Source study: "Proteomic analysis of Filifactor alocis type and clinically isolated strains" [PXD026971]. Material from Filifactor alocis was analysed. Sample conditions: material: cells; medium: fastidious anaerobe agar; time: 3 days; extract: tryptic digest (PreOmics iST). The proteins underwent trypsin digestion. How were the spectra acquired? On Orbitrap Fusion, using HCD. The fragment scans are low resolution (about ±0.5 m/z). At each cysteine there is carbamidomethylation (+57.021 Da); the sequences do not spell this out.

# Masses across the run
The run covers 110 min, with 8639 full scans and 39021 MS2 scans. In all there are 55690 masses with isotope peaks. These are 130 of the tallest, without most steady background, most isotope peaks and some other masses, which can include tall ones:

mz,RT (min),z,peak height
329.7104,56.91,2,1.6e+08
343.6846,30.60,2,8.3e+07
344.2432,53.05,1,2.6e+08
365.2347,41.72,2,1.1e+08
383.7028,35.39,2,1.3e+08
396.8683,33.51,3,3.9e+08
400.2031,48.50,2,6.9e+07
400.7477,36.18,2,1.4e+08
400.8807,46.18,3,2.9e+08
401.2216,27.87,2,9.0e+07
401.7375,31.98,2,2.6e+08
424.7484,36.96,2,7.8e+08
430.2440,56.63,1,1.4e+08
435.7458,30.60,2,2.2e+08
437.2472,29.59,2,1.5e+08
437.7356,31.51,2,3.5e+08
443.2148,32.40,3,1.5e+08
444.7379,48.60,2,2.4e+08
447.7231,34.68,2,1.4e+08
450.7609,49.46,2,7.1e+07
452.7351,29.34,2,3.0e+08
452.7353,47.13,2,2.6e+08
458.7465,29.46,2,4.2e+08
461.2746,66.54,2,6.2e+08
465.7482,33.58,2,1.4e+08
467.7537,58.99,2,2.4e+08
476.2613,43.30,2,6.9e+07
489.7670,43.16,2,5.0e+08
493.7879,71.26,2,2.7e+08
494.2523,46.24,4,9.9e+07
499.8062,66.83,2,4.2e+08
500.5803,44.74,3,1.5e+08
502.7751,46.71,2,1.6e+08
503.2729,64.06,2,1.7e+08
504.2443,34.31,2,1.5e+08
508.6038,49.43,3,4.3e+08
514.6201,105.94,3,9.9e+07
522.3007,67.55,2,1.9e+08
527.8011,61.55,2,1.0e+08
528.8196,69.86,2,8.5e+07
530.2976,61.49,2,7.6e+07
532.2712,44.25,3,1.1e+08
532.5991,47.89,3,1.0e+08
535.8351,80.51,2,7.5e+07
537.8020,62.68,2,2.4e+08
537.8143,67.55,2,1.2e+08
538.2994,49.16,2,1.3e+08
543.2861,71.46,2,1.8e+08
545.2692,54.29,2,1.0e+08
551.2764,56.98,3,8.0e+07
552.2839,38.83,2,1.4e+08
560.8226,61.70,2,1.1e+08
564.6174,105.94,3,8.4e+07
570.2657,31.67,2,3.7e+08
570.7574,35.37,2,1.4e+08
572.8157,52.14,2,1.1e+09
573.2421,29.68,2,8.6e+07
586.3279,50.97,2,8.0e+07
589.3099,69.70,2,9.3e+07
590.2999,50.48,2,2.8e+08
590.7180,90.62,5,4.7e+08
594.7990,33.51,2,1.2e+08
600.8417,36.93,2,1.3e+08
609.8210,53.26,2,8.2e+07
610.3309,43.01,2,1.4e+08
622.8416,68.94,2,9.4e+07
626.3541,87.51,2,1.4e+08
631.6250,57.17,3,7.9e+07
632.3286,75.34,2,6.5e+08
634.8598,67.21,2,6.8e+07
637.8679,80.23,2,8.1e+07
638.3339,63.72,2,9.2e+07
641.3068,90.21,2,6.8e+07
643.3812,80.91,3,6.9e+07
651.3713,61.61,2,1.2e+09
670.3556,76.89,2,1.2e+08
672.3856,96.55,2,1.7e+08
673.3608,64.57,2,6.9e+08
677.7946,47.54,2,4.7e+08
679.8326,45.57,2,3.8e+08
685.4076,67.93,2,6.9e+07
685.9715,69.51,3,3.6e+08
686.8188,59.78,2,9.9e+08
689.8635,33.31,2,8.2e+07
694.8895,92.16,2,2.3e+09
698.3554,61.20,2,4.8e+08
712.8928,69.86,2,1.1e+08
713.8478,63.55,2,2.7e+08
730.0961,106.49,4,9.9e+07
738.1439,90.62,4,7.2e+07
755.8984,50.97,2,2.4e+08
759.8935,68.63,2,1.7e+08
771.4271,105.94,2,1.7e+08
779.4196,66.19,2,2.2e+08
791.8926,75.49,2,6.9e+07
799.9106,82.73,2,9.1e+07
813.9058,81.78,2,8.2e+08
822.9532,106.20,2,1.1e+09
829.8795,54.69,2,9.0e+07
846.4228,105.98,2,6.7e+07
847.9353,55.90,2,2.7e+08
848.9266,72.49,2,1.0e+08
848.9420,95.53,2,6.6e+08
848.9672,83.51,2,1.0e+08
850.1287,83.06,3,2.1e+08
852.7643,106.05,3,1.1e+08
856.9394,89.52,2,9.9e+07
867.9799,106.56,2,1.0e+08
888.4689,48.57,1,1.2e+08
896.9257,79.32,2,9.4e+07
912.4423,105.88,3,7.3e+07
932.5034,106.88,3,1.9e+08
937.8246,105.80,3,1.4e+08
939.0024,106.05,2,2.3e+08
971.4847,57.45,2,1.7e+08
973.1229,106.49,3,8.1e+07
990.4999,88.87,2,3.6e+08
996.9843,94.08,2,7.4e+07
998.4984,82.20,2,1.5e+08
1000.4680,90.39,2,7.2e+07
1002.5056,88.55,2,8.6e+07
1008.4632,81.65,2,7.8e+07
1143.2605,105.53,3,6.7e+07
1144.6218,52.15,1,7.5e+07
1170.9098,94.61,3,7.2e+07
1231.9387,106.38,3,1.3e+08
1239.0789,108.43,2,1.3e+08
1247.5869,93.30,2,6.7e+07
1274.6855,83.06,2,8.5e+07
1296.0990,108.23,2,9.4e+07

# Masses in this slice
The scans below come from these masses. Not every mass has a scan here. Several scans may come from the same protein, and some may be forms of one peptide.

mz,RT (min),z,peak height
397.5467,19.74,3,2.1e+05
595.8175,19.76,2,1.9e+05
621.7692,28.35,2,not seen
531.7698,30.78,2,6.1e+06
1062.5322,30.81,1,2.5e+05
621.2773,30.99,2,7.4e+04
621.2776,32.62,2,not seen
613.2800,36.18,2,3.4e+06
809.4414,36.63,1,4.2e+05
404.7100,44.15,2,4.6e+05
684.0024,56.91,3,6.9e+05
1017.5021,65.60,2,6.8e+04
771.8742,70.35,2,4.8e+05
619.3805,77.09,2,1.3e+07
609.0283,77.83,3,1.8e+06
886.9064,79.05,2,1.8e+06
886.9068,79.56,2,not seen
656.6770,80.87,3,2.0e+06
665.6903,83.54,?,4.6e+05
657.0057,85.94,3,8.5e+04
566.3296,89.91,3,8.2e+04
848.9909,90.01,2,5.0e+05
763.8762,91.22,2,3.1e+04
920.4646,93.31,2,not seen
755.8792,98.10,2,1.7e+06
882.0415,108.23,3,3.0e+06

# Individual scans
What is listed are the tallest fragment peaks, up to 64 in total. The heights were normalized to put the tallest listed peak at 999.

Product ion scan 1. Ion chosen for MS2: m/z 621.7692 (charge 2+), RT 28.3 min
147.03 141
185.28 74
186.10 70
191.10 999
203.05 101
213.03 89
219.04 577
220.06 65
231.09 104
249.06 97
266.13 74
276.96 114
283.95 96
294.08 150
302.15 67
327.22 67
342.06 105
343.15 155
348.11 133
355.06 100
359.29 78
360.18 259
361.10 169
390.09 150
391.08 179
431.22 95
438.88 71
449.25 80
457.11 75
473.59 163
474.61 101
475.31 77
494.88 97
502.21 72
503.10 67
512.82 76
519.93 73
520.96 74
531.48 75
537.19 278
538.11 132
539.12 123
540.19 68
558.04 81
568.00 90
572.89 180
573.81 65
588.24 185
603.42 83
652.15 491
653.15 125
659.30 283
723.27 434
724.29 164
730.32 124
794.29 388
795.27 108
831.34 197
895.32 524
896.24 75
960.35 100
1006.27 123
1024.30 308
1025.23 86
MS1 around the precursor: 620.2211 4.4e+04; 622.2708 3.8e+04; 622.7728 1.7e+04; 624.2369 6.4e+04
Potential peptides:
* AFETAAN(deam)NEM(ox)K: fair
* AFETAANN(deam)EM(ox)K: speculative
Too few site-determining ions to place the modification firmly.
Peak annotations for the leading candidate:
191.10  a2+
219.04  b2+
895.32  y8+
652.15  y5+
723.27  y6+
794.29  y7+
1024.30  y9+
537.19  y4+
724.29  y6+ isotope
294.08  y2+
147.03  y1+
348.11  b3+
538.11  y4+ isotope
653.15  y5+ isotope
795.27  y7+ isotope
431.22  b4-H2O+
1025.23  y9+ isotope
449.25  b4+
512.82  y9++
896.24  y8+ isotope
502.21  b5-H2O+

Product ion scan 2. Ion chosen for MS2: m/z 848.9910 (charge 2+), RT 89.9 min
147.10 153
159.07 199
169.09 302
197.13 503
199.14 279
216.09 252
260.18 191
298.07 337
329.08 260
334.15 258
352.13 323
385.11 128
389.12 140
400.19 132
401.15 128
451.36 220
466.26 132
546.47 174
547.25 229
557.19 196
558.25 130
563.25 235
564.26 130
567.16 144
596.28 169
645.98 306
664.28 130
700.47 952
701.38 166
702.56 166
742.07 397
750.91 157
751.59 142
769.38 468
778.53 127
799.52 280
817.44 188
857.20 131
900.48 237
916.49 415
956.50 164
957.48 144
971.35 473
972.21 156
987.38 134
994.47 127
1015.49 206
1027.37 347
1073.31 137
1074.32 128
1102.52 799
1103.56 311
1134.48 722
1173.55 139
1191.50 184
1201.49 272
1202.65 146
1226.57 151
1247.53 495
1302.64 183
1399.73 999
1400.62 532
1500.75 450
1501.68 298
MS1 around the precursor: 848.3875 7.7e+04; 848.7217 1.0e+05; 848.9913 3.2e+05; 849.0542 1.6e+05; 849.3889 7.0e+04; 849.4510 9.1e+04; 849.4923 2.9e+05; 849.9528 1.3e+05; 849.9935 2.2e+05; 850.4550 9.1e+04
Potential peptides:
* VPTPTVSVVDLTVELK: firm
Peak annotations:
1399.73  y13+
700.47  y13++
1102.52  y10+
1400.62  y13+ isotope
197.13  b2+
1500.75  y14+
916.49  y8+
298.07  b3+
1103.56  y10+ isotope
169.09  a2+
1501.68  y14+ isotope
799.52  y15++
1201.49  y11+
1015.49  y9+
260.18  y2+
817.44  y7+
1191.50  b12-H2O+
1302.64  y12+
750.91  y14++
147.10  y1+
1202.65  y11+ isotope
389.12  y3+
664.28  b7-H2O+

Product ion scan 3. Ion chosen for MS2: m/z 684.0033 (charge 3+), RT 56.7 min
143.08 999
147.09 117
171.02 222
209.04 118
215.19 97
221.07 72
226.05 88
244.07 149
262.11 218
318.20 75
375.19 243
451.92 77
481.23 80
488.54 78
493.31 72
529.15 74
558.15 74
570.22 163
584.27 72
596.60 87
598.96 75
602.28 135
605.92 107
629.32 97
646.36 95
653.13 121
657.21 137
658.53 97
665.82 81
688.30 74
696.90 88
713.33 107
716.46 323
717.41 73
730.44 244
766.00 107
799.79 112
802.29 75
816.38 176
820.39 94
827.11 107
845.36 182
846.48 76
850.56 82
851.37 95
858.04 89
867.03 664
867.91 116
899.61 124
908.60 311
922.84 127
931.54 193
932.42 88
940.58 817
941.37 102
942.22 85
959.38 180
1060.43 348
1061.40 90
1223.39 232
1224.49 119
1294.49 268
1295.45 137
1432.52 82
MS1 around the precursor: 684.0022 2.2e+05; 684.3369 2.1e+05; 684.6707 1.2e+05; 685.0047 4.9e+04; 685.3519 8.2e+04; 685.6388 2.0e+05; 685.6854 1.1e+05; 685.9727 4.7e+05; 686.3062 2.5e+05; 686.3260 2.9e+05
Potential peptides:
* GLM(ox)TTVHAYTNDQNILDK: firm
Peak annotations:
143.08  a2+
940.58  y16++
867.03  y15++
1060.43  y9+
716.46  y12++
1294.49  y11+
730.44  y6+
375.19  y3+
1223.39  y10+
171.02  b2+
262.11  y2+
931.54  y16-H2O++
845.36  y7+
959.38  y8+
816.38  y14++
244.07  y2-H2O+
1295.45  y11+ isotope
602.28  y5+
1224.49  y10+ isotope
147.09  y1+
713.33  y6-NH3+
766.00  y13++
1061.40  y9+ isotope
858.04  y15-H2O++
846.48  y7+ isotope
318.20  b3+
584.27  y5-H2O+

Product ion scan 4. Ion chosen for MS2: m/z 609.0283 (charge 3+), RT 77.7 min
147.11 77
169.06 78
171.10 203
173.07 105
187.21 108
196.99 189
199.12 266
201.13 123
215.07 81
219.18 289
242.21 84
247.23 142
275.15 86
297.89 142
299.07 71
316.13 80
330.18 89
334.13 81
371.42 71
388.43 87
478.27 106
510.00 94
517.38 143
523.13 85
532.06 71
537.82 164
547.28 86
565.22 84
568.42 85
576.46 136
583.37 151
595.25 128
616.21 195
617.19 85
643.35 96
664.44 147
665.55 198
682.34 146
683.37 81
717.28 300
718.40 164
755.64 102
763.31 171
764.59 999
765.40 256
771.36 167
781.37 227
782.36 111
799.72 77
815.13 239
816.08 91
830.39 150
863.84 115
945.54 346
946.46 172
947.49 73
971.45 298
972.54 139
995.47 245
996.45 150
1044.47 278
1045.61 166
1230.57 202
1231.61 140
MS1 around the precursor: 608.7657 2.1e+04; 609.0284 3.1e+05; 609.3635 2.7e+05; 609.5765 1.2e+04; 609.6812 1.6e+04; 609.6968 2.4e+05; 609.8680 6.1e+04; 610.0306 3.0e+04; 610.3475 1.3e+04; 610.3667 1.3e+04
Against scan 2, this peptide measures about 128.10 Da heavier. Recurring here: that scan's b2+ and y1+. Shifted by that mass, divided by the ion's charge: scan 2's y7+ to 945.54 (y8+ here), y8+ to 1044.47 (y9+ here), y10+ to 1230.57 (y11+ here), y13++ to 764.59 (y14++ here), y14++ to 815.13 (y15++ here).
Potential peptides:
* VPTPTVSVVDLTVELKK: firm
Peak annotations:
764.59  y14++
945.54  y8+
717.28  y6+
1044.47  y9+
995.47  b10+
815.13  y15++
781.37  b8+
1230.57  y11+
665.55  y12++
616.21  y5+ or y11++
196.99  b2+
946.46  y8+ isotope
763.31  b8-H2O+
1045.61  y9+ isotope
718.40  y6+ isotope
996.45  b10+ isotope
830.39  y7+
682.34  b7+
1231.61  y11+ isotope
595.25  b6+
863.84  y16++
782.36  b8+ isotope
275.15  y2+
683.37  b7+ isotope
169.06  a2+
147.11  y1+

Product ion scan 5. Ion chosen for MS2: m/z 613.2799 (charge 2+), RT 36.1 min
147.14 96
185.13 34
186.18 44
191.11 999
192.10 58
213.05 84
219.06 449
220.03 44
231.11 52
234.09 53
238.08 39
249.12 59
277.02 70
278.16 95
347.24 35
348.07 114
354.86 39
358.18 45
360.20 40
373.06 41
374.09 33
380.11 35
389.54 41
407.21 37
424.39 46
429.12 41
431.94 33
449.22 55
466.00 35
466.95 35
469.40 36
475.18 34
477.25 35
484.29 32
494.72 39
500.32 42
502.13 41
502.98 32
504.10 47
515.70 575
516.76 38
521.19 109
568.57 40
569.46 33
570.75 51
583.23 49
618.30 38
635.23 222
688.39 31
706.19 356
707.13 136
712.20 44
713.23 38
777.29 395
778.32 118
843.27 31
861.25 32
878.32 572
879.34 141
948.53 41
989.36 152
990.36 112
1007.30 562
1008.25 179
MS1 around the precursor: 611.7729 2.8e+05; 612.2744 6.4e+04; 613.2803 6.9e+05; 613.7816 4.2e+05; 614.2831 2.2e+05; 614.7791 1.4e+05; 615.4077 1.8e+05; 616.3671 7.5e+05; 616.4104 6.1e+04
Potential peptides:
* AFETAANNEMK: firm
Peak annotations:
191.11  a2+
878.32  y8+
1007.30  y9+
219.06  b2+
777.29  y7+
706.19  y6+
635.23  y5+
1008.25  y9+ isotope
989.36  y9-H2O+
879.34  y8+ isotope
707.13  y6+ isotope
778.32  y7+ isotope
348.07  b3+
521.19  y4+
147.14  y1+
278.16  y2+
449.22  b4+
502.13  b5-H2O+
618.30  y5-NH3+
407.21  y3+
861.25  y8-NH3+

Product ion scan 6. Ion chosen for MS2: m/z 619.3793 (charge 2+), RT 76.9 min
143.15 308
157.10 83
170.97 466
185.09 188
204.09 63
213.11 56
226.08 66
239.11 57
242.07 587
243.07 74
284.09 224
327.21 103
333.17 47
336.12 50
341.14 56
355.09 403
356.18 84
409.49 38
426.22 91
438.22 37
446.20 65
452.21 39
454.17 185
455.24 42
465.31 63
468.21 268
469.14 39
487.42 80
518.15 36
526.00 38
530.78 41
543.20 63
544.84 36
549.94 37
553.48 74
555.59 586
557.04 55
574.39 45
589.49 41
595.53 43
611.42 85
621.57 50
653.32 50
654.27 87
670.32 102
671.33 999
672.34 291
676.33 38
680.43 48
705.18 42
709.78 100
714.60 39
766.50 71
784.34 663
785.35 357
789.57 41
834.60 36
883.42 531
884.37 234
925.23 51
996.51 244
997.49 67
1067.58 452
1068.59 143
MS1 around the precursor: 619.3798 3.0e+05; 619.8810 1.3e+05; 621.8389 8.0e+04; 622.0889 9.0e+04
Potential peptides:
* AVALVLPQLEGK: firm
Peak annotations:
671.33  y6+
784.34  y7+
242.07  b3+
883.42  y8+
170.97  b2+
1067.58  y10+
355.09  b4+
785.35  y7+ isotope
143.15  a2+
672.34  y6+ isotope
996.51  y9+
884.37  y8+ isotope
454.17  b5+
1068.59  y10+ isotope
327.21  a4+ or y6-H2O++
426.22  a5+
654.27  y6-NH3+
356.18  b4+ isotope
997.49  y9+ isotope
446.20  y4+
204.09  y2+
653.32  y6-H2O+
336.12  y6++
333.17  y3+
455.24  b5+ isotope

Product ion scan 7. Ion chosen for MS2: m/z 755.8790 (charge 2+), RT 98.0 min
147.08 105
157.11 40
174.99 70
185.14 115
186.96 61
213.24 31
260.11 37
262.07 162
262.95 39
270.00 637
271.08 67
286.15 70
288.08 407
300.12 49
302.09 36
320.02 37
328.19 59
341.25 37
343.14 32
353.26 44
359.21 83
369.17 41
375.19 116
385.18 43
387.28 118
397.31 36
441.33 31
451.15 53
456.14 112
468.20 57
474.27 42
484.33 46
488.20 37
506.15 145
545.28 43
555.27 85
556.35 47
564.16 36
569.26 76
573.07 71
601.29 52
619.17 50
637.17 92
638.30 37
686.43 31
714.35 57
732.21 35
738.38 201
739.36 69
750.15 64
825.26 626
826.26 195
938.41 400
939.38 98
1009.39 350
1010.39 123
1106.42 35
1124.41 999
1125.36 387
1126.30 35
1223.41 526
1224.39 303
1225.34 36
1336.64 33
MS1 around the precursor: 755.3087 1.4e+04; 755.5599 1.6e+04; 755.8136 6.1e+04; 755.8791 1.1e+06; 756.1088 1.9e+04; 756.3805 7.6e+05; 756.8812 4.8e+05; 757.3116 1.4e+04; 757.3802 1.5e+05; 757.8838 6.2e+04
Potential peptides:
* SSIVDALSTMMIDK: firm
Peak annotations:
1124.41  y10+
270.00  b3-H2O+
825.26  y7+
1223.41  y11+
288.08  b3+
938.41  y8+
1125.36  y10+ isotope
1009.39  y9+
1224.39  y11+ isotope
738.38  y6+
826.26  y7+ isotope
262.07  y2+
506.15  y4+
1010.39  y9+ isotope
387.28  b4+
375.19  y3+
147.08  y1+ or a2+
939.38  y8+ isotope
637.17  y5+
555.27  b6-H2O+
359.21  a4+
573.07  b6+
174.99  b2+
739.36  y6+ isotope
619.17  y5-H2O+
545.28  a6+
474.27  a5+
369.17  b4-H2O+
157.11  b2-H2O+
260.11  a3+
638.30  y5+ isotope
488.20  y4-H2O+
1106.42  y10-H2O+
1336.64  y12+
686.43  b7+

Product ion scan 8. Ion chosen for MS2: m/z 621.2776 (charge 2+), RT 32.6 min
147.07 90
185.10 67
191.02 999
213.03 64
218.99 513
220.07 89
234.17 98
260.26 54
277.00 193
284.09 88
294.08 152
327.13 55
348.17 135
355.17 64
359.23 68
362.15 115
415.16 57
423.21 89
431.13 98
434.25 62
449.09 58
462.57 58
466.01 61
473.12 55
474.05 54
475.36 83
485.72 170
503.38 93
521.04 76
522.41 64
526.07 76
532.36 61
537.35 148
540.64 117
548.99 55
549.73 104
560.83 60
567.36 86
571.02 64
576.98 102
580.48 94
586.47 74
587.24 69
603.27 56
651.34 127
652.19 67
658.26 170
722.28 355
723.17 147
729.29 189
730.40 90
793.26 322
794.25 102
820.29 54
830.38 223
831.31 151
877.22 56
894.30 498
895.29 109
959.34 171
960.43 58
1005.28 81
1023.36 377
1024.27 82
Against scan 5, the neutral mass is about 16.00 Da heavier. Shared peaks include that scan's b2+, b3+, b4+ and y1+. Moved by the same mass: that scan's y2+ to 294.08, y3+ to 423.21, y5+ to 651.34, y6+ to 722.28, y7+ to 793.26.
Potential peptides:
* AFETAANNEM(ox)K: firm
Peak annotations:
191.02  a2+
218.99  b2+
894.30  y8+
1023.36  y9+
722.28  y6+
793.26  y7+
277.00  y2-NH3+
294.08  y2+
723.17  y6+ isotope
348.17  b3+
651.34  y5+
895.29  y8+ isotope
794.25  y7+ isotope
431.13  b4-H2O+
147.07  y1+
423.21  y3+
1024.27  y9+ isotope
652.19  y5+ isotope
449.09  b4+
877.22  y8-NH3+

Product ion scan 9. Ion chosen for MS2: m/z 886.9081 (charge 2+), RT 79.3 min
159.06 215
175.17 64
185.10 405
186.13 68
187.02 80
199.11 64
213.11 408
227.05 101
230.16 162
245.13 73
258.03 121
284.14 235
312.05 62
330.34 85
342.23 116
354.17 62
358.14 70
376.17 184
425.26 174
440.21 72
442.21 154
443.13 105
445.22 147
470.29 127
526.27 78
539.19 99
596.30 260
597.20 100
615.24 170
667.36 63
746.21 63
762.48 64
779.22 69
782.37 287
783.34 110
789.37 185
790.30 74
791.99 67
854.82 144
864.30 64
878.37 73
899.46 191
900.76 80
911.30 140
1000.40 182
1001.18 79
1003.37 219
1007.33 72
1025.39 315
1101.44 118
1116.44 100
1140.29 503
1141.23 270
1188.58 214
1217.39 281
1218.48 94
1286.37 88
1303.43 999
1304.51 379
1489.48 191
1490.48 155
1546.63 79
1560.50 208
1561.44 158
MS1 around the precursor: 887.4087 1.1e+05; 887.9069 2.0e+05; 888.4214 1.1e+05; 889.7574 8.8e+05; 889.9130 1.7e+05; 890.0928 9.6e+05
Potential peptides:
* IVAWYDNEWGYSNR: firm
Peak annotations:
1303.43  y10+
1140.29  y9+
213.11  b2+
185.10  a2+
1304.51  y10+ isotope
1025.39  y8+
782.37  y6+
1217.39  b10-NH3+
1141.23  y9+ isotope
596.30  y5+
284.14  b3+
159.06  imm(W)
1560.50  y12+
1489.48  y11+
376.17  y3+
615.24  b5-H2O+
1561.44  y12+ isotope
1490.48  y11+ isotope
442.21  a4+
911.30  y7+
470.29  b4+
783.34  y6+ isotope
597.20  y5+ isotope
539.19  y4+
1218.48  b10-NH3+ isotope
1286.37  y10-NH3+
1007.33  y8-H2O+
358.14  y3-H2O+
175.17  y1+

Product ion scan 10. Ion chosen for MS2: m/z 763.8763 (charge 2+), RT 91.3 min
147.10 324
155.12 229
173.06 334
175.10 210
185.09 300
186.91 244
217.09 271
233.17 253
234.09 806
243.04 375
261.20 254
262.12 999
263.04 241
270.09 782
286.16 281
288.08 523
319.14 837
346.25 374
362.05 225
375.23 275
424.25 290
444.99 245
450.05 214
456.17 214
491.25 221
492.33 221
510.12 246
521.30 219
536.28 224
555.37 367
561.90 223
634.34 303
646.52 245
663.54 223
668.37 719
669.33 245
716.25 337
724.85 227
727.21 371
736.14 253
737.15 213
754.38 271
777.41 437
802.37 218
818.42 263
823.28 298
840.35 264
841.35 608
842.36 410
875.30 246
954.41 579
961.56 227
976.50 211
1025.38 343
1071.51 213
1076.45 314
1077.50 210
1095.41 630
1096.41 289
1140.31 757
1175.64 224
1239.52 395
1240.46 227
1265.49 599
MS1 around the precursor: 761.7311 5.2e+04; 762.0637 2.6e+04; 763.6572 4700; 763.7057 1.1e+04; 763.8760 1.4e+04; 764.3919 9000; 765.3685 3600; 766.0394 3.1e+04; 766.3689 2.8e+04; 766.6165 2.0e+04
Against scan 7, this peptide measures about 15.99 Da heavier. Shared peaks include scan 7's b2+, b3+, y2+ and y3+. Shifted by that mass: that scan's y6+ to 754.38, y7+ to 841.35, y8+ to 954.41, y9+ to 1025.38, y10+ to 1140.31.
Potential peptides:
* SSIVDALSTM(ox)MIDK: tentative
* SSIVDALSTMM(ox)IDK: tentative
Too few site-determining ions to place the modification firmly.
Peak annotations for the leading candidate:
262.12  y2+
270.09  b3-H2O+
1140.31  y10+
841.35  y7+
1265.49  b12+
954.41  y8+
288.08  b3+
842.36  y7+ isotope
1239.52  y11+
1025.38  y9+
147.10  y1+ or a2+
823.28  y7-H2O+
375.23  y3+
754.38  y6+
1240.46  y11+ isotope
175.10  b2+

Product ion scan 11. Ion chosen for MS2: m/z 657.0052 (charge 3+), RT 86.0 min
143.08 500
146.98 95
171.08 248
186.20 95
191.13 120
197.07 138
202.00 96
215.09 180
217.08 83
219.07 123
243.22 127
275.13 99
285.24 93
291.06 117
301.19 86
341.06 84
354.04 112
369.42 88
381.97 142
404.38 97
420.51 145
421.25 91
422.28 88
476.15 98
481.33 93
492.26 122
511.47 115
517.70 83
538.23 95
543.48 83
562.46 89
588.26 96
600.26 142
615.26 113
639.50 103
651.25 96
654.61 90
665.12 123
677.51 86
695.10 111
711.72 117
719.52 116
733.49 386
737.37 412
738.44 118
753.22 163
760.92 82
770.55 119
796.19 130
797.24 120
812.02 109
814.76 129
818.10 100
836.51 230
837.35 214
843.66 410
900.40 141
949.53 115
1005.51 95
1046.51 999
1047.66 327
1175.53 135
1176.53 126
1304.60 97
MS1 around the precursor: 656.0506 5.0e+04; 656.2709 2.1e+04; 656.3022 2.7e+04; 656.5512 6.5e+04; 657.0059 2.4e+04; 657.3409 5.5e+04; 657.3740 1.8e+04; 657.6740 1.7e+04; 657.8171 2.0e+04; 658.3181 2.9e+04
Potential peptides:
* GILGYCEEPLVSIDFKK at M+1: good
Peak annotations:
1046.51  y9+
143.08  a2+
737.37  y6+
1047.66  y9+ isotope
171.08  b2+
836.51  y7+
600.26  y15+++
1175.53  y10+
814.76  y13++
1176.53  y10+ isotope
738.44  y6+ isotope
949.53  y8+
275.13  y2+
1304.60  y11+
588.26  y10++
146.98  y1+
562.46  y14+++
369.42  y6++
341.06  b4+
543.48  y13+++

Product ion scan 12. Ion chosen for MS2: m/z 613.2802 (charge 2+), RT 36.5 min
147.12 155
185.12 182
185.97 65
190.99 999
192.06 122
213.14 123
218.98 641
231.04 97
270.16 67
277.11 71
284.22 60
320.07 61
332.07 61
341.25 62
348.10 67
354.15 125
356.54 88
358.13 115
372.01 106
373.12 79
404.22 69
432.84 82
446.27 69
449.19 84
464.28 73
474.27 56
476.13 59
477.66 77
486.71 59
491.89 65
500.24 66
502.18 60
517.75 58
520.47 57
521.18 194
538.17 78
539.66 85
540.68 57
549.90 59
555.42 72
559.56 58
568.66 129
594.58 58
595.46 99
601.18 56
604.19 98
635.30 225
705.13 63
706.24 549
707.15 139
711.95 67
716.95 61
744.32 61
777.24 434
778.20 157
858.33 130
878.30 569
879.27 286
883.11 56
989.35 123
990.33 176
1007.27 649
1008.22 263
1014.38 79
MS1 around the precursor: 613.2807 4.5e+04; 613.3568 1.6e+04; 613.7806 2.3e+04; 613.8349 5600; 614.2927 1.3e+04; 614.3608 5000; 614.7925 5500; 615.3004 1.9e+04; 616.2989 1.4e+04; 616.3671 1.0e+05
The same precursor as scan 5 and at about the same time. Shared peaks include that scan's b4+, y1+, y4+, y5+, y6+, y7+, y8+ and y9+.
Potential peptides:
* AFETAANNEMK: firm
Peak annotations:
190.99  a2+
1007.27  y9+
218.98  b2+
878.30  y8+
706.24  y6+
777.24  y7+
879.27  y8+ isotope
1008.22  y9+ isotope
635.30  y5+
521.18  y4+
990.33  y9-NH3+
778.20  y7+ isotope
147.12  y1+
707.15  y6+ isotope
568.66  y10-H2O++
989.35  y9-H2O+
604.19  prec-H2O++
449.19  b4+
348.10  b3+
705.13  b7+
320.07  a3+
502.18  b5-H2O+

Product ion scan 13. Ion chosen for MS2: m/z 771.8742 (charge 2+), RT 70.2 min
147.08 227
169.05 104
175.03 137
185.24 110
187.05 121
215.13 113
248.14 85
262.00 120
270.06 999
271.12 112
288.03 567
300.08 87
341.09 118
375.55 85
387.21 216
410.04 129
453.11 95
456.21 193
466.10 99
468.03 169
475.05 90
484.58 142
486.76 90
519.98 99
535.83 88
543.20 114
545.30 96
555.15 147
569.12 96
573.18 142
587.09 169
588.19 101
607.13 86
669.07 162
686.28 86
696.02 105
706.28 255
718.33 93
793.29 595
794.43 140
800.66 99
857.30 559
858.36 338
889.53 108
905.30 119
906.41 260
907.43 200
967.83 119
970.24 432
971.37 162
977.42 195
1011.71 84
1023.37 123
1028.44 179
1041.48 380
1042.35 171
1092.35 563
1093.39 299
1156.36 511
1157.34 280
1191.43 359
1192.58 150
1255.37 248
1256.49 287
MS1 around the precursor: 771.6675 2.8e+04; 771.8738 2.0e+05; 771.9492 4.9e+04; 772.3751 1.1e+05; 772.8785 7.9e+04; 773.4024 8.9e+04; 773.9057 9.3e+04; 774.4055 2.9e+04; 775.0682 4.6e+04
Against scan 7, the neutral mass is about 31.99 Da heavier. The peaks in common include scan 7's b2+, b3+, b4+, b6+, b7+ and y2+. Moved by the same mass: scan 7's y5+ to 669.07, y7+ to 857.30, y8+ to 970.24, y9+ to 1041.48, y10+ to 1156.36.
Potential peptides:
* SSIVDALSTM(ox)M(ox)IDK: firm
Peak annotations:
270.06  b3-H2O+
288.03  b3+
857.30  y7+
1156.36  y10+
970.24  y8+
1041.48  y9+
858.36  y7+ isotope
1157.34  y10+ isotope
1255.37  y11+
147.08  y1+ or a2+
387.21  b4+
1042.35  y9+ isotope
669.07  y5+
971.37  y8+ isotope
555.15  b6-H2O+
573.18  b6+
175.03  b2+
1023.37  y9-H2O+
262.00  y2+
545.30  a6+
686.28  b7+

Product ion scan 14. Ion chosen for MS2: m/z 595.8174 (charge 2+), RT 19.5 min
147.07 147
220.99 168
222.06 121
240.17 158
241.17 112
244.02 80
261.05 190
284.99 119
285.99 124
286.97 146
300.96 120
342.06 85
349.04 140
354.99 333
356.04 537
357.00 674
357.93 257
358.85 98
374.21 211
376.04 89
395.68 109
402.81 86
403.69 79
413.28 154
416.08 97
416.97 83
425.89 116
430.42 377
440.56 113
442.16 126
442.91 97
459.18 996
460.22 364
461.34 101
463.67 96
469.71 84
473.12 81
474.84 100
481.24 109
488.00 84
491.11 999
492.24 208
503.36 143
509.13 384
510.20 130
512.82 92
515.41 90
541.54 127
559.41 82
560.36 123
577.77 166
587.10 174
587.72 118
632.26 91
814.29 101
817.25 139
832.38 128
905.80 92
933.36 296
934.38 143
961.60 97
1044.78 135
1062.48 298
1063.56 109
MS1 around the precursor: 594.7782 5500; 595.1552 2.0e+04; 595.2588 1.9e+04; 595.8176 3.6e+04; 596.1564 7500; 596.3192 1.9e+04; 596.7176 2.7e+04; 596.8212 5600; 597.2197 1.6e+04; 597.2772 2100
Potential peptides:
* KETTVEEINK: firm
Peak annotations:
356.04  y3-H2O+
1062.48  y9+
933.36  y8+
374.21  y3+
261.05  y2+
240.17  b2-H2O+
147.07  y1+
503.36  y4+
934.38  y8+ isotope
817.25  b7+
832.38  y7+
442.16  b4-H2O+
1063.56  y9+ isotope
632.26  y5+
342.06  b3-NH3+
559.41  b5+
244.02  y2-NH3+

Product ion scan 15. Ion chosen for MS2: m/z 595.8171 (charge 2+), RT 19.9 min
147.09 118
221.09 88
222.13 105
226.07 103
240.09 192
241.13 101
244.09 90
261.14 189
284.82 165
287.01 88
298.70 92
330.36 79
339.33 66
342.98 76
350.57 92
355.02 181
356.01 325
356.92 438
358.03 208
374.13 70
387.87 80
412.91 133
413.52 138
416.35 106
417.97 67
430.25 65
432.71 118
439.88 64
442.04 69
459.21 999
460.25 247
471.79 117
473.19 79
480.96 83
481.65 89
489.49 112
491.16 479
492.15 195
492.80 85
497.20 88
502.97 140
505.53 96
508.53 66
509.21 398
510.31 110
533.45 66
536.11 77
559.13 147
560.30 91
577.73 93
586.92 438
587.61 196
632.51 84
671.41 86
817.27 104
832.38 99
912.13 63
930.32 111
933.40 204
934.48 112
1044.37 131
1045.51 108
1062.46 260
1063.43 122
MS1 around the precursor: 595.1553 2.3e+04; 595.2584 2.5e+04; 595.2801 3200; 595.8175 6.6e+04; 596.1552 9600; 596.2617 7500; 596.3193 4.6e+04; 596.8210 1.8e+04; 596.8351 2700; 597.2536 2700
Same precursor as scan 14 and at about the same time. Recurring here: that scan's b7+, y1+, y2+, y3+, y4+, y7+, y8+ and y9+.
Potential peptides:
* KETTVEEINK: firm
Peak annotations:
586.92  prec-H2O++
356.01  y3-H2O+
1062.46  y9+
933.40  y8+
240.09  b2-H2O+
261.14  y2+
559.13  b5+
502.97  y4+
1044.37  b9+
1063.43  y9+ isotope
147.09  y1+
934.48  y8+ isotope
930.32  b8+
1045.51  b9+ isotope
817.27  b7+
832.38  y7+
244.09  y2-NH3+
374.13  y3+
442.04  b4-H2O+

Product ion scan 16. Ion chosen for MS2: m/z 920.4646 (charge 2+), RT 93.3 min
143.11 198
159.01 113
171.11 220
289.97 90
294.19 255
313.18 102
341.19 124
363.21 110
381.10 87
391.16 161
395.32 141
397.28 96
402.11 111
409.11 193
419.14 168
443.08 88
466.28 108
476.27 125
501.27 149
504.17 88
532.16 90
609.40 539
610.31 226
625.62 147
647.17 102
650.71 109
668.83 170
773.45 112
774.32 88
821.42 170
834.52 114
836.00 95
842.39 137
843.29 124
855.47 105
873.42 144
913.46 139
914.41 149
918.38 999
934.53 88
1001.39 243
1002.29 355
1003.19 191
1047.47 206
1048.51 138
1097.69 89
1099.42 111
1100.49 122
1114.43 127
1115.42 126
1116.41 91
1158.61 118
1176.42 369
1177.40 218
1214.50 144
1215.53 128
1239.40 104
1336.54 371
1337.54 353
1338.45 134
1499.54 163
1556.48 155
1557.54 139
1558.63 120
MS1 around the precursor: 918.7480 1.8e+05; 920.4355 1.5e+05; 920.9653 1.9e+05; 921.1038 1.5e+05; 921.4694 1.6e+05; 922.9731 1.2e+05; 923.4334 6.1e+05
Potential peptides:
* GILGYCEEPLVSIDFK: firm
Peak annotations:
918.38  y8+
609.40  y5+
1336.54  y11+
1176.42  y10+
1337.54  y11+ isotope
294.19  y2+
1001.39  b9-H2O+
610.31  y5+ isotope
171.11  b2+
1177.40  y10+ isotope
1047.47  y9+
143.11  a2+
409.11  y3+
668.83  y11++
821.42  y7+
1499.54  y12+
391.16  y3-H2O+
1556.48  y13+
1557.54  y13+ isotope
1048.51  y9+ isotope
1114.43  b10-H2O+
476.27  a5+
341.19  b4+
313.18  a4+
504.17  b5+

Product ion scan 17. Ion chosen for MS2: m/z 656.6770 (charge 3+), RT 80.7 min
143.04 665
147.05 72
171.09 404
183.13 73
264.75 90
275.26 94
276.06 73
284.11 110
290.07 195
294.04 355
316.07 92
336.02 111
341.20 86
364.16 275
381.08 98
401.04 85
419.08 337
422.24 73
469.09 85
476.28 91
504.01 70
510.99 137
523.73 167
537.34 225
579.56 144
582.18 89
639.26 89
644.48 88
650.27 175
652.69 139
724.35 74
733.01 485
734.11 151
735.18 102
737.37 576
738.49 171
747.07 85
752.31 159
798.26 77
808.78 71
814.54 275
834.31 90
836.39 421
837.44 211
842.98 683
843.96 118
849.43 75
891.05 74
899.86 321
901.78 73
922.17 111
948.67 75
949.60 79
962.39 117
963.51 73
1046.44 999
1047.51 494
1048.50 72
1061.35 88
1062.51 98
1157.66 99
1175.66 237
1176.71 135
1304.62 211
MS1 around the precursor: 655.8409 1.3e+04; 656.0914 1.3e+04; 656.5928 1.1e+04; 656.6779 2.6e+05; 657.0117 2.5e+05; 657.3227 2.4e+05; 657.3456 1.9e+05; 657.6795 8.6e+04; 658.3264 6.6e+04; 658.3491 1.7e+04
Compared with scan 16, this peptide measures about 128.09 Da heavier. Shared peaks include scan 16's b2+ and b4+. Shifted by that mass: that scan's y2+ to 422.24 (y3+ here), y5+ to 737.37 (y6+ here), y7+ to 949.60 (y8+ here), y8+ to 1046.44 (y9+ here), y9+ to 1175.66 (y10+ here).
Potential peptides:
* GILGYCEEPLVSIDFKK: firm
Peak annotations:
1046.44  y9+
842.98  y14++
143.04  a2+
737.37  y6+
1047.51  y9+ isotope
733.01  y12++
836.39  y7+
171.09  b2+
899.86  y15++
814.54  y13++
1175.66  y10+
1304.62  y11+
837.44  y7+ isotope
650.27  y5+
738.49  y6+ isotope
523.73  y9++
652.69  y11++
1176.71  y10+ isotope
284.11  b3+
275.26  y2+
834.31  y14-NH3++ or y14-H2O++
341.20  b4+
949.60  y8+
422.24  y3+
147.05  y1+

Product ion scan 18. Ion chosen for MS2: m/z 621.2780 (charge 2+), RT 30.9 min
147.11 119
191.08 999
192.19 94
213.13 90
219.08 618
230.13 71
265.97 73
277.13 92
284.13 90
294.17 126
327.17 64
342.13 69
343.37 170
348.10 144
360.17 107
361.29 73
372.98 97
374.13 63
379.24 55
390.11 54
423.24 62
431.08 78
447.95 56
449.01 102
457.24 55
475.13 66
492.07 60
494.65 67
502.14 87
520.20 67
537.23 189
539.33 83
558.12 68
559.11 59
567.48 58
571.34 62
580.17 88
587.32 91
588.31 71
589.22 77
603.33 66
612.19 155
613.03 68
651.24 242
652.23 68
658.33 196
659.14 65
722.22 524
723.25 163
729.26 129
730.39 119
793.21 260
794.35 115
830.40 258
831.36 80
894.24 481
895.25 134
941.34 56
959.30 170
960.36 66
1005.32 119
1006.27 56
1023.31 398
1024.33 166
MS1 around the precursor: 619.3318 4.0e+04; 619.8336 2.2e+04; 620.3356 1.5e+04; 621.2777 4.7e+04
Same precursor as scan 8, but 2 min earlier. The peaks in common include that scan's y1+, y2+, y3+, y5+, y6+, y7+, y8+ and y9+.
Potential peptides:
* AFETAANNEM(ox)K: firm
Peak annotations:
191.08  a2+
219.08  b2+
722.22  y6+
894.24  y8+
1023.31  y9+
793.21  y7+
651.24  y5+
537.23  y4+
1024.33  y9+ isotope
723.25  y6+ isotope
612.19  prec-H2O++
348.10  b3+
895.25  y8+ isotope
294.17  y2+
147.11  y1+
1005.32  y9-H2O+
794.35  y7+ isotope
449.01  b4+
277.13  y2-NH3+
502.14  b5-H2O+
431.08  b4-H2O+
652.23  y5+ isotope
423.24  y3+

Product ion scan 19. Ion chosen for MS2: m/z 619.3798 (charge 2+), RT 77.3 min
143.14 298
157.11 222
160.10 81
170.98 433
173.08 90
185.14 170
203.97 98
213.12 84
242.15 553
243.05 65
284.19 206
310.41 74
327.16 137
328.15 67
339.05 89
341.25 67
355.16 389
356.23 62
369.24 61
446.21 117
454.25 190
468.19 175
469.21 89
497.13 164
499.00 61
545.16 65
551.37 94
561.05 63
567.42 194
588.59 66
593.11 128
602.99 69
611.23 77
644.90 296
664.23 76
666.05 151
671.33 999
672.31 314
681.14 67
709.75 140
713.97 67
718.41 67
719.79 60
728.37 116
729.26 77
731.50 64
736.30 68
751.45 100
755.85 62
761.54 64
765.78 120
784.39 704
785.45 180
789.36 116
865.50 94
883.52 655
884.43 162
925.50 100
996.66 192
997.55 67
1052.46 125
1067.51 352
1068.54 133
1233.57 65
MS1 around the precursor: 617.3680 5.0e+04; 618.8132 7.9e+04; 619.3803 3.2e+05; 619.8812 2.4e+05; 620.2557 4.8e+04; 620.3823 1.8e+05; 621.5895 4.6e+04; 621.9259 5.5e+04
The same precursor as scan 6 and at about the same time. Shared peaks include scan 6's b5+, y2+, y4+, y6+, y7+, y8+, y9+ and y10+.
Potential peptides:
* AVALVLPQLEGK: firm
Peak annotations:
671.33  y6+
784.39  y7+
883.52  y8+
242.15  b3+
170.98  b2+
355.16  b4+
1067.51  y10+
672.31  y6+ isotope
143.14  a2+
567.42  b6+
996.66  y9+
454.25  b5+
785.45  y7+ isotope
884.43  y8+ isotope
327.16  a4+
1068.54  y10+ isotope
446.21  y4+
203.97  y2+
865.50  y8-H2O+
997.55  y9+ isotope
356.23  b4+ isotope
499.00  y9++

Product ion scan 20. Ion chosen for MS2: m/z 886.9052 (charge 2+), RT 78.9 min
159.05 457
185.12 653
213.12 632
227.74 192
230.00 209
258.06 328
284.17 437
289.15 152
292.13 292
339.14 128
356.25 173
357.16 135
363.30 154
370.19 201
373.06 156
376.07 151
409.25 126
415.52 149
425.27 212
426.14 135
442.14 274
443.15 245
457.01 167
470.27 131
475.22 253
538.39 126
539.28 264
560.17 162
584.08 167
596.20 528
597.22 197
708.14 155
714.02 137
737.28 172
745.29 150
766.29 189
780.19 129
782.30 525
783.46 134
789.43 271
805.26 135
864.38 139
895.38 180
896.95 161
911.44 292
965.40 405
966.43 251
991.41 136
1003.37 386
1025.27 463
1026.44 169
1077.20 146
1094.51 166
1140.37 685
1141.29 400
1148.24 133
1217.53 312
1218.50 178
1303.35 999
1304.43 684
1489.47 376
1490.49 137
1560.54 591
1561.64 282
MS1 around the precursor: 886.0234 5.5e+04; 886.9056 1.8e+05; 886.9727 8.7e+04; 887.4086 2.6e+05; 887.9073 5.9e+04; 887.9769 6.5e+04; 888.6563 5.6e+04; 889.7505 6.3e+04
Same precursor as scan 9 and at about the same time. Shared peaks include that scan's y5+, y6+, y7+, y8+, y9+, y10+, y11+ and y12+.
Potential peptides:
* IVAWYDNEWGYSNR: firm
Peak annotations:
1303.35  y10+
1140.37  y9+
1304.43  y10+ isotope
185.12  a2+
213.12  b2+
1560.54  y12+
596.20  y5+
782.30  y6+
1025.27  y8+
159.05  imm(W)
284.17  b3+
1141.29  y9+ isotope
1489.47  y11+
911.44  y7+
1561.64  y12+ isotope
442.14  a4+
539.28  y4+
597.22  y5+ isotope
1026.44  y8+ isotope
289.15  y2+
376.07  y3+
745.29  y11++
1490.49  y11+ isotope
991.41  b8+
783.46  y6+ isotope
470.27  b4+

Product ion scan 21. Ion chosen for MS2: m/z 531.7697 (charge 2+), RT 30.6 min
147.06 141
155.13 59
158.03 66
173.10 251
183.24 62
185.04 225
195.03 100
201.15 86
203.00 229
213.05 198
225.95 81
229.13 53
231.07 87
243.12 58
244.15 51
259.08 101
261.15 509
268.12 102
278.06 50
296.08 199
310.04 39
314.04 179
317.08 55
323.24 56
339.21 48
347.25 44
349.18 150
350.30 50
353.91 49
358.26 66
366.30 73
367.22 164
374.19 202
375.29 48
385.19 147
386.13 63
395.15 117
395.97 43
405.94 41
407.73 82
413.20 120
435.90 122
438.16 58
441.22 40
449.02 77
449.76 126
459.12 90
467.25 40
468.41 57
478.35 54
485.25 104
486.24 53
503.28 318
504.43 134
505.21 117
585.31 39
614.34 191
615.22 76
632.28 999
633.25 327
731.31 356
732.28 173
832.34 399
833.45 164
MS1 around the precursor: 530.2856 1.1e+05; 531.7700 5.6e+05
Compared with scan 15, this peptide measures about 128.09 Da lighter. Recurring here: scan 15's y1+, y2+, y3+, y4+ and y7+.
Potential peptides:
* ETTVEEINK: firm
Peak annotations:
632.28  y5+
261.15  y2+
832.34  y7+
731.31  y6+
633.25  y5+ isotope
503.28  y4+
203.00  a2+
374.19  y3+
213.05  b2-H2O+
314.04  b3-H2O+
732.28  y6+ isotope
833.45  y7+ isotope
147.06  y1+
504.43  y4+ isotope
413.20  b4-H2O+
485.25  y4-H2O+
231.07  b2+
366.30  y6++
375.29  y3+ isotope
467.25  y8++

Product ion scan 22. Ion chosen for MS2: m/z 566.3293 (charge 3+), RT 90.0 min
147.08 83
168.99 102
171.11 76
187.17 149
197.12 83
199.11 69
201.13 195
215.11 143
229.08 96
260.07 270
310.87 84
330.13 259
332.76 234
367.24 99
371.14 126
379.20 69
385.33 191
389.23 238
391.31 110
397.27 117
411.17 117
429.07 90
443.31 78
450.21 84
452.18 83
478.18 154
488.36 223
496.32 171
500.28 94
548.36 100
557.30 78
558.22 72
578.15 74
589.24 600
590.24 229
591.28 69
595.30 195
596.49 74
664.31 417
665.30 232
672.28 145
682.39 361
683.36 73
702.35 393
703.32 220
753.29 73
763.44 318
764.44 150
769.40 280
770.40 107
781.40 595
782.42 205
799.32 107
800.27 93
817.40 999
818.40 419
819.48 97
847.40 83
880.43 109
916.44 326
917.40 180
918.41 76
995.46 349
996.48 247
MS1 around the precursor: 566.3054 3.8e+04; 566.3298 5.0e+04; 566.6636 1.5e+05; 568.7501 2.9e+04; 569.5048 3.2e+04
Same neutral mass as scan 2, at another charge and at about the same time. Recurring here: that scan's b2+, y1+, y2+, y3+, y7+ and y8+.
Potential peptides:
* VPTPTVSVVDLTVELK: firm
Peak annotations:
817.40  y7+
589.24  y5+
781.40  b8+
818.40  y7+ isotope
664.31  b7-H2O+
702.35  y6+
682.39  b7+
995.46  b10+
916.44  y8+
260.07  y2+
996.48  b10+ isotope
389.23  y3+
665.30  b7-H2O+ isotope
590.24  y5+ isotope
488.36  y4+
703.32  y6+ isotope
782.42  b8+ isotope
595.30  b6+
917.40  y8+ isotope
496.32  b5+
478.18  b5-H2O+
371.14  y3-H2O+
391.31  b8++
880.43  b9+
799.32  y15++ or y7-H2O+
168.99  a2+
197.12  b2+
147.08  y1+
596.49  b6+ isotope
683.36  b7+ isotope

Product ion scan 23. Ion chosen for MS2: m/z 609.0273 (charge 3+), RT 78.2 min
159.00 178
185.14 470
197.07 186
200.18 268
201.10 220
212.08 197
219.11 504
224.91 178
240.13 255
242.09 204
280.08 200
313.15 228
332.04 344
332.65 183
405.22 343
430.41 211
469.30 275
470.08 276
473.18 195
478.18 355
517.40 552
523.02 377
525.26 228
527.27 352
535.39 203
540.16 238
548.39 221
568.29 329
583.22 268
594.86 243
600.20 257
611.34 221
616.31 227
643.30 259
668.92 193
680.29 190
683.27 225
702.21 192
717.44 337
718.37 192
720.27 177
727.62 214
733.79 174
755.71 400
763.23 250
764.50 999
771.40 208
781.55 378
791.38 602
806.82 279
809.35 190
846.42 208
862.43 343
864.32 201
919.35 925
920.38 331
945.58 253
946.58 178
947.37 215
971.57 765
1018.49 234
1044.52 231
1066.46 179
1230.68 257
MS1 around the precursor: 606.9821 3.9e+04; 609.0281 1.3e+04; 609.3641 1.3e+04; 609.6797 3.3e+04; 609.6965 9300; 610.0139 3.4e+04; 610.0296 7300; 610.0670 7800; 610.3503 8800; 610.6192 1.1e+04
The same precursor as scan 4 and at about the same time. The peaks in common include scan 4's b2+, b8+, y6+, y8+, y9+, y11+ and y14++.
Potential peptides:
* VPTPTVSVVDLTVELKK: firm
Peak annotations:
764.50  y14++
517.40  y4+
781.55  b8+
523.02  y9++
717.44  y6+
1230.68  y11+
945.58  y8+
1044.52  y9+
616.31  y5+ or y11++
718.37  y6+ isotope
197.07  b2+
946.58  y8+ isotope

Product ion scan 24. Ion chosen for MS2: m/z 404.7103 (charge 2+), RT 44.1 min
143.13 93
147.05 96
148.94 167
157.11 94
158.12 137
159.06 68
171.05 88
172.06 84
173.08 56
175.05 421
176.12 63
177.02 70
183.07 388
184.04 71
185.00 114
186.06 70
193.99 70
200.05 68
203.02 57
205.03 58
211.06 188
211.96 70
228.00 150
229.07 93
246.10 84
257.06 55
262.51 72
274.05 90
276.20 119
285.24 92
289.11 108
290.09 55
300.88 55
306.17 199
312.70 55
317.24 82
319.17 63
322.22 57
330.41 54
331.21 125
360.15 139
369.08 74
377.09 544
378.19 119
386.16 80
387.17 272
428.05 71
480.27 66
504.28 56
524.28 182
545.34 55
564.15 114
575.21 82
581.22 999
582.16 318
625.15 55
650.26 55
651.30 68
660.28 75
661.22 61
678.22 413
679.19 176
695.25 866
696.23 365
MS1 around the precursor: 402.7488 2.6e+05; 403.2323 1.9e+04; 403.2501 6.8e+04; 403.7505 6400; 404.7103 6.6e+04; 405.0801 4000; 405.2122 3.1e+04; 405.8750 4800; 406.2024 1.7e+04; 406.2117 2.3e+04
Potential peptides:
* LNGFAMR: firm
Peak annotations:
581.22  y5+
695.25  y6+
377.09  y3+
175.05  y1+
678.22  y6-NH3+
696.23  y6+ isotope
582.16  y5+ isotope
306.17  y2+
211.06  b2-NH3+
524.28  y4+
679.19  y6-NH3+ isotope
228.00  b2+
360.15  y3-NH3+
378.19  y3+ isotope
289.11  y2-NH3+
157.11  y1-H2O+
285.24  b3+
200.05  a2+
257.06  a3+

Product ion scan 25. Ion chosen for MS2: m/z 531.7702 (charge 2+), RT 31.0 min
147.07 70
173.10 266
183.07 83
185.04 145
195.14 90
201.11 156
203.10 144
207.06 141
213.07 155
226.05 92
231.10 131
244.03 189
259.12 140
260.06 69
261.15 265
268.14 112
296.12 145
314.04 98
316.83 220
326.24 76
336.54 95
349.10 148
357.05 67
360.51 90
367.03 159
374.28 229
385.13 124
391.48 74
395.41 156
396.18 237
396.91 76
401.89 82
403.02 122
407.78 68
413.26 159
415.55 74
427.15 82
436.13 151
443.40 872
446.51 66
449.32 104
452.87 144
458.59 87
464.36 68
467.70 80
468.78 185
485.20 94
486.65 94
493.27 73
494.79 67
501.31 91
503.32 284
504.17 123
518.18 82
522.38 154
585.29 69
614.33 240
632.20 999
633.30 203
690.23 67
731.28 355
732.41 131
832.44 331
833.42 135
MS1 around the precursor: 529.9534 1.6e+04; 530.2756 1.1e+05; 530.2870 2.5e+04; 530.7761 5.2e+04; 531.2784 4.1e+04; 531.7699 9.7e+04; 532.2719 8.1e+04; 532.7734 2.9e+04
Same precursor as scan 21 and at about the same time. Recurring here: scan 21's b2+, y1+, y2+, y3+, y4+, y5+, y6+ and y7+.
Potential peptides:
* ETTVEEINK: firm
Peak annotations:
632.20  y5+
731.28  y6+
832.44  y7+
503.32  y4+
261.15  y2+
614.33  y5-H2O+
374.28  y3+
316.83  y5++
633.30  y5+ isotope
413.26  b4-H2O+
213.07  b2-H2O+
203.10  a2+
833.42  y7+ isotope
732.41  y6+ isotope
231.10  b2+
504.17  y4+ isotope
314.04  b3-H2O+
147.07  y1+
407.78  y7-H2O++

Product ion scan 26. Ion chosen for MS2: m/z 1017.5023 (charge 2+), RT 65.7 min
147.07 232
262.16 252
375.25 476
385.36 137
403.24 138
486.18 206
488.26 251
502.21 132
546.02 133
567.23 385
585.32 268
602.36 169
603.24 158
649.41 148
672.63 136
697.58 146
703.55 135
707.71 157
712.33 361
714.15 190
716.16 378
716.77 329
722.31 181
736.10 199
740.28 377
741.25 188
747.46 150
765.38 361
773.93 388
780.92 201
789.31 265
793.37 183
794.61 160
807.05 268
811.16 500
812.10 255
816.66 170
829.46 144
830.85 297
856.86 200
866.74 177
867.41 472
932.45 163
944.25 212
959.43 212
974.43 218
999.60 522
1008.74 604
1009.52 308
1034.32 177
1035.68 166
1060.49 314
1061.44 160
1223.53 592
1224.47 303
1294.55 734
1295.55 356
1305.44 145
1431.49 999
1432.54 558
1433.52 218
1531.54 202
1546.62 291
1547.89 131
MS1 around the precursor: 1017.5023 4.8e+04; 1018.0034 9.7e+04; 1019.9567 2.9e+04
Compared with scan 3, the neutral mass is about 16.00 Da lighter. The peaks in common include scan 3's y5+, y8+, y9+, y10+, y11+, y12++, y14++ and y15++. Moved by the same mass, divided by the ion's charge: scan 3's y16++ to 932.45.
Potential peptides:
* GLMTTVHAYTNDQNILDK: firm
Peak annotations:
1431.49  y12+
1294.55  y11+
1008.74  prec-H2O++
1223.53  y10+
811.16  b8+
375.25  y3+
867.41  y15++
773.93  b14++
716.16  y12++
740.28  b7+
712.33  a7+ or y6-H2O+
1295.55  y11+ isotope
1060.49  y9+
1224.47  y10+ isotope
1546.62  b14+
585.32  b6-H2O+ or y5-NH3+
812.10  b8+ isotope
262.16  y2+
488.26  y4+
147.07  y1+
974.43  b9+
959.43  y8+
486.18  b5-H2O+
741.25  b7+ isotope
793.37  b8-H2O+
722.31  b7-H2O+
816.66  y14++
602.36  y5+
932.45  y16++
1061.44  y9+ isotope
603.24  b6+
403.24  b4+

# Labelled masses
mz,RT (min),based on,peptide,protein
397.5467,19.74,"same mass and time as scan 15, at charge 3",KETTVEEINK,gap
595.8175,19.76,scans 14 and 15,KETTVEEINK,gap
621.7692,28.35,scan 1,AFETAAN(deam)NEM(ox)K (site uncertain),gap
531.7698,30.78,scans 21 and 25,ETTVEEINK,gap
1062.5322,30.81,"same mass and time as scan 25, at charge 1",ETTVEEINK,gap
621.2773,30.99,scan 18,AFETAANNEM(ox)K,gap
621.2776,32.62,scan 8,AFETAANNEM(ox)K,gap
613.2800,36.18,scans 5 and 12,AFETAANNEMK,gap
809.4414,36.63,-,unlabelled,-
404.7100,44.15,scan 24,LNGFAMR,gap
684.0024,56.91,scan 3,GLM(ox)TTVHAYTNDQNILDK,gap
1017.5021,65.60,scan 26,GLMTTVHAYTNDQNILDK,gap
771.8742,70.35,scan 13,SSIVDALSTM(ox)M(ox)IDK,gap
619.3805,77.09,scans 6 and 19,AVALVLPQLEGK,gap
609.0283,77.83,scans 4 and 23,VPTPTVSVVDLTVELKK,gap
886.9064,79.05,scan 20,IVAWYDNEWGYSNR,gap
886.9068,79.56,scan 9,IVAWYDNEWGYSNR,gap
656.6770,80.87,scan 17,GILGYCEEPLVSIDFKK,gap
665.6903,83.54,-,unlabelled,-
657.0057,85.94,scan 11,GILGYCEEPLVSIDFKK at M+1,gap
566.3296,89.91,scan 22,VPTPTVSVVDLTVELK,gap
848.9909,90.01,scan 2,VPTPTVSVVDLTVELK,gap
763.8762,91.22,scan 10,SSIVDALSTM(ox)MIDK (site uncertain),gap
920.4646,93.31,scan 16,GILGYCEEPLVSIDFK,gap
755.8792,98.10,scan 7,SSIVDALSTMMIDK,gap
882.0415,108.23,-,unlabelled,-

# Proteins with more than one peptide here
- Scans 1, 2, 3, 4, 5, 6, 7, 8, 9, 10, 11, 12, 13, 14, 15, 16, 17, 18, 19, 20, 21, 22, 23, 24, 25 and 26: 12 peptides of Glyceraldehyde-3-phosphate dehydrogenase (gap, D6GSK9). These scans cover residues 177-194, 219-291, 295-308 and 313-326 of its 338 residues.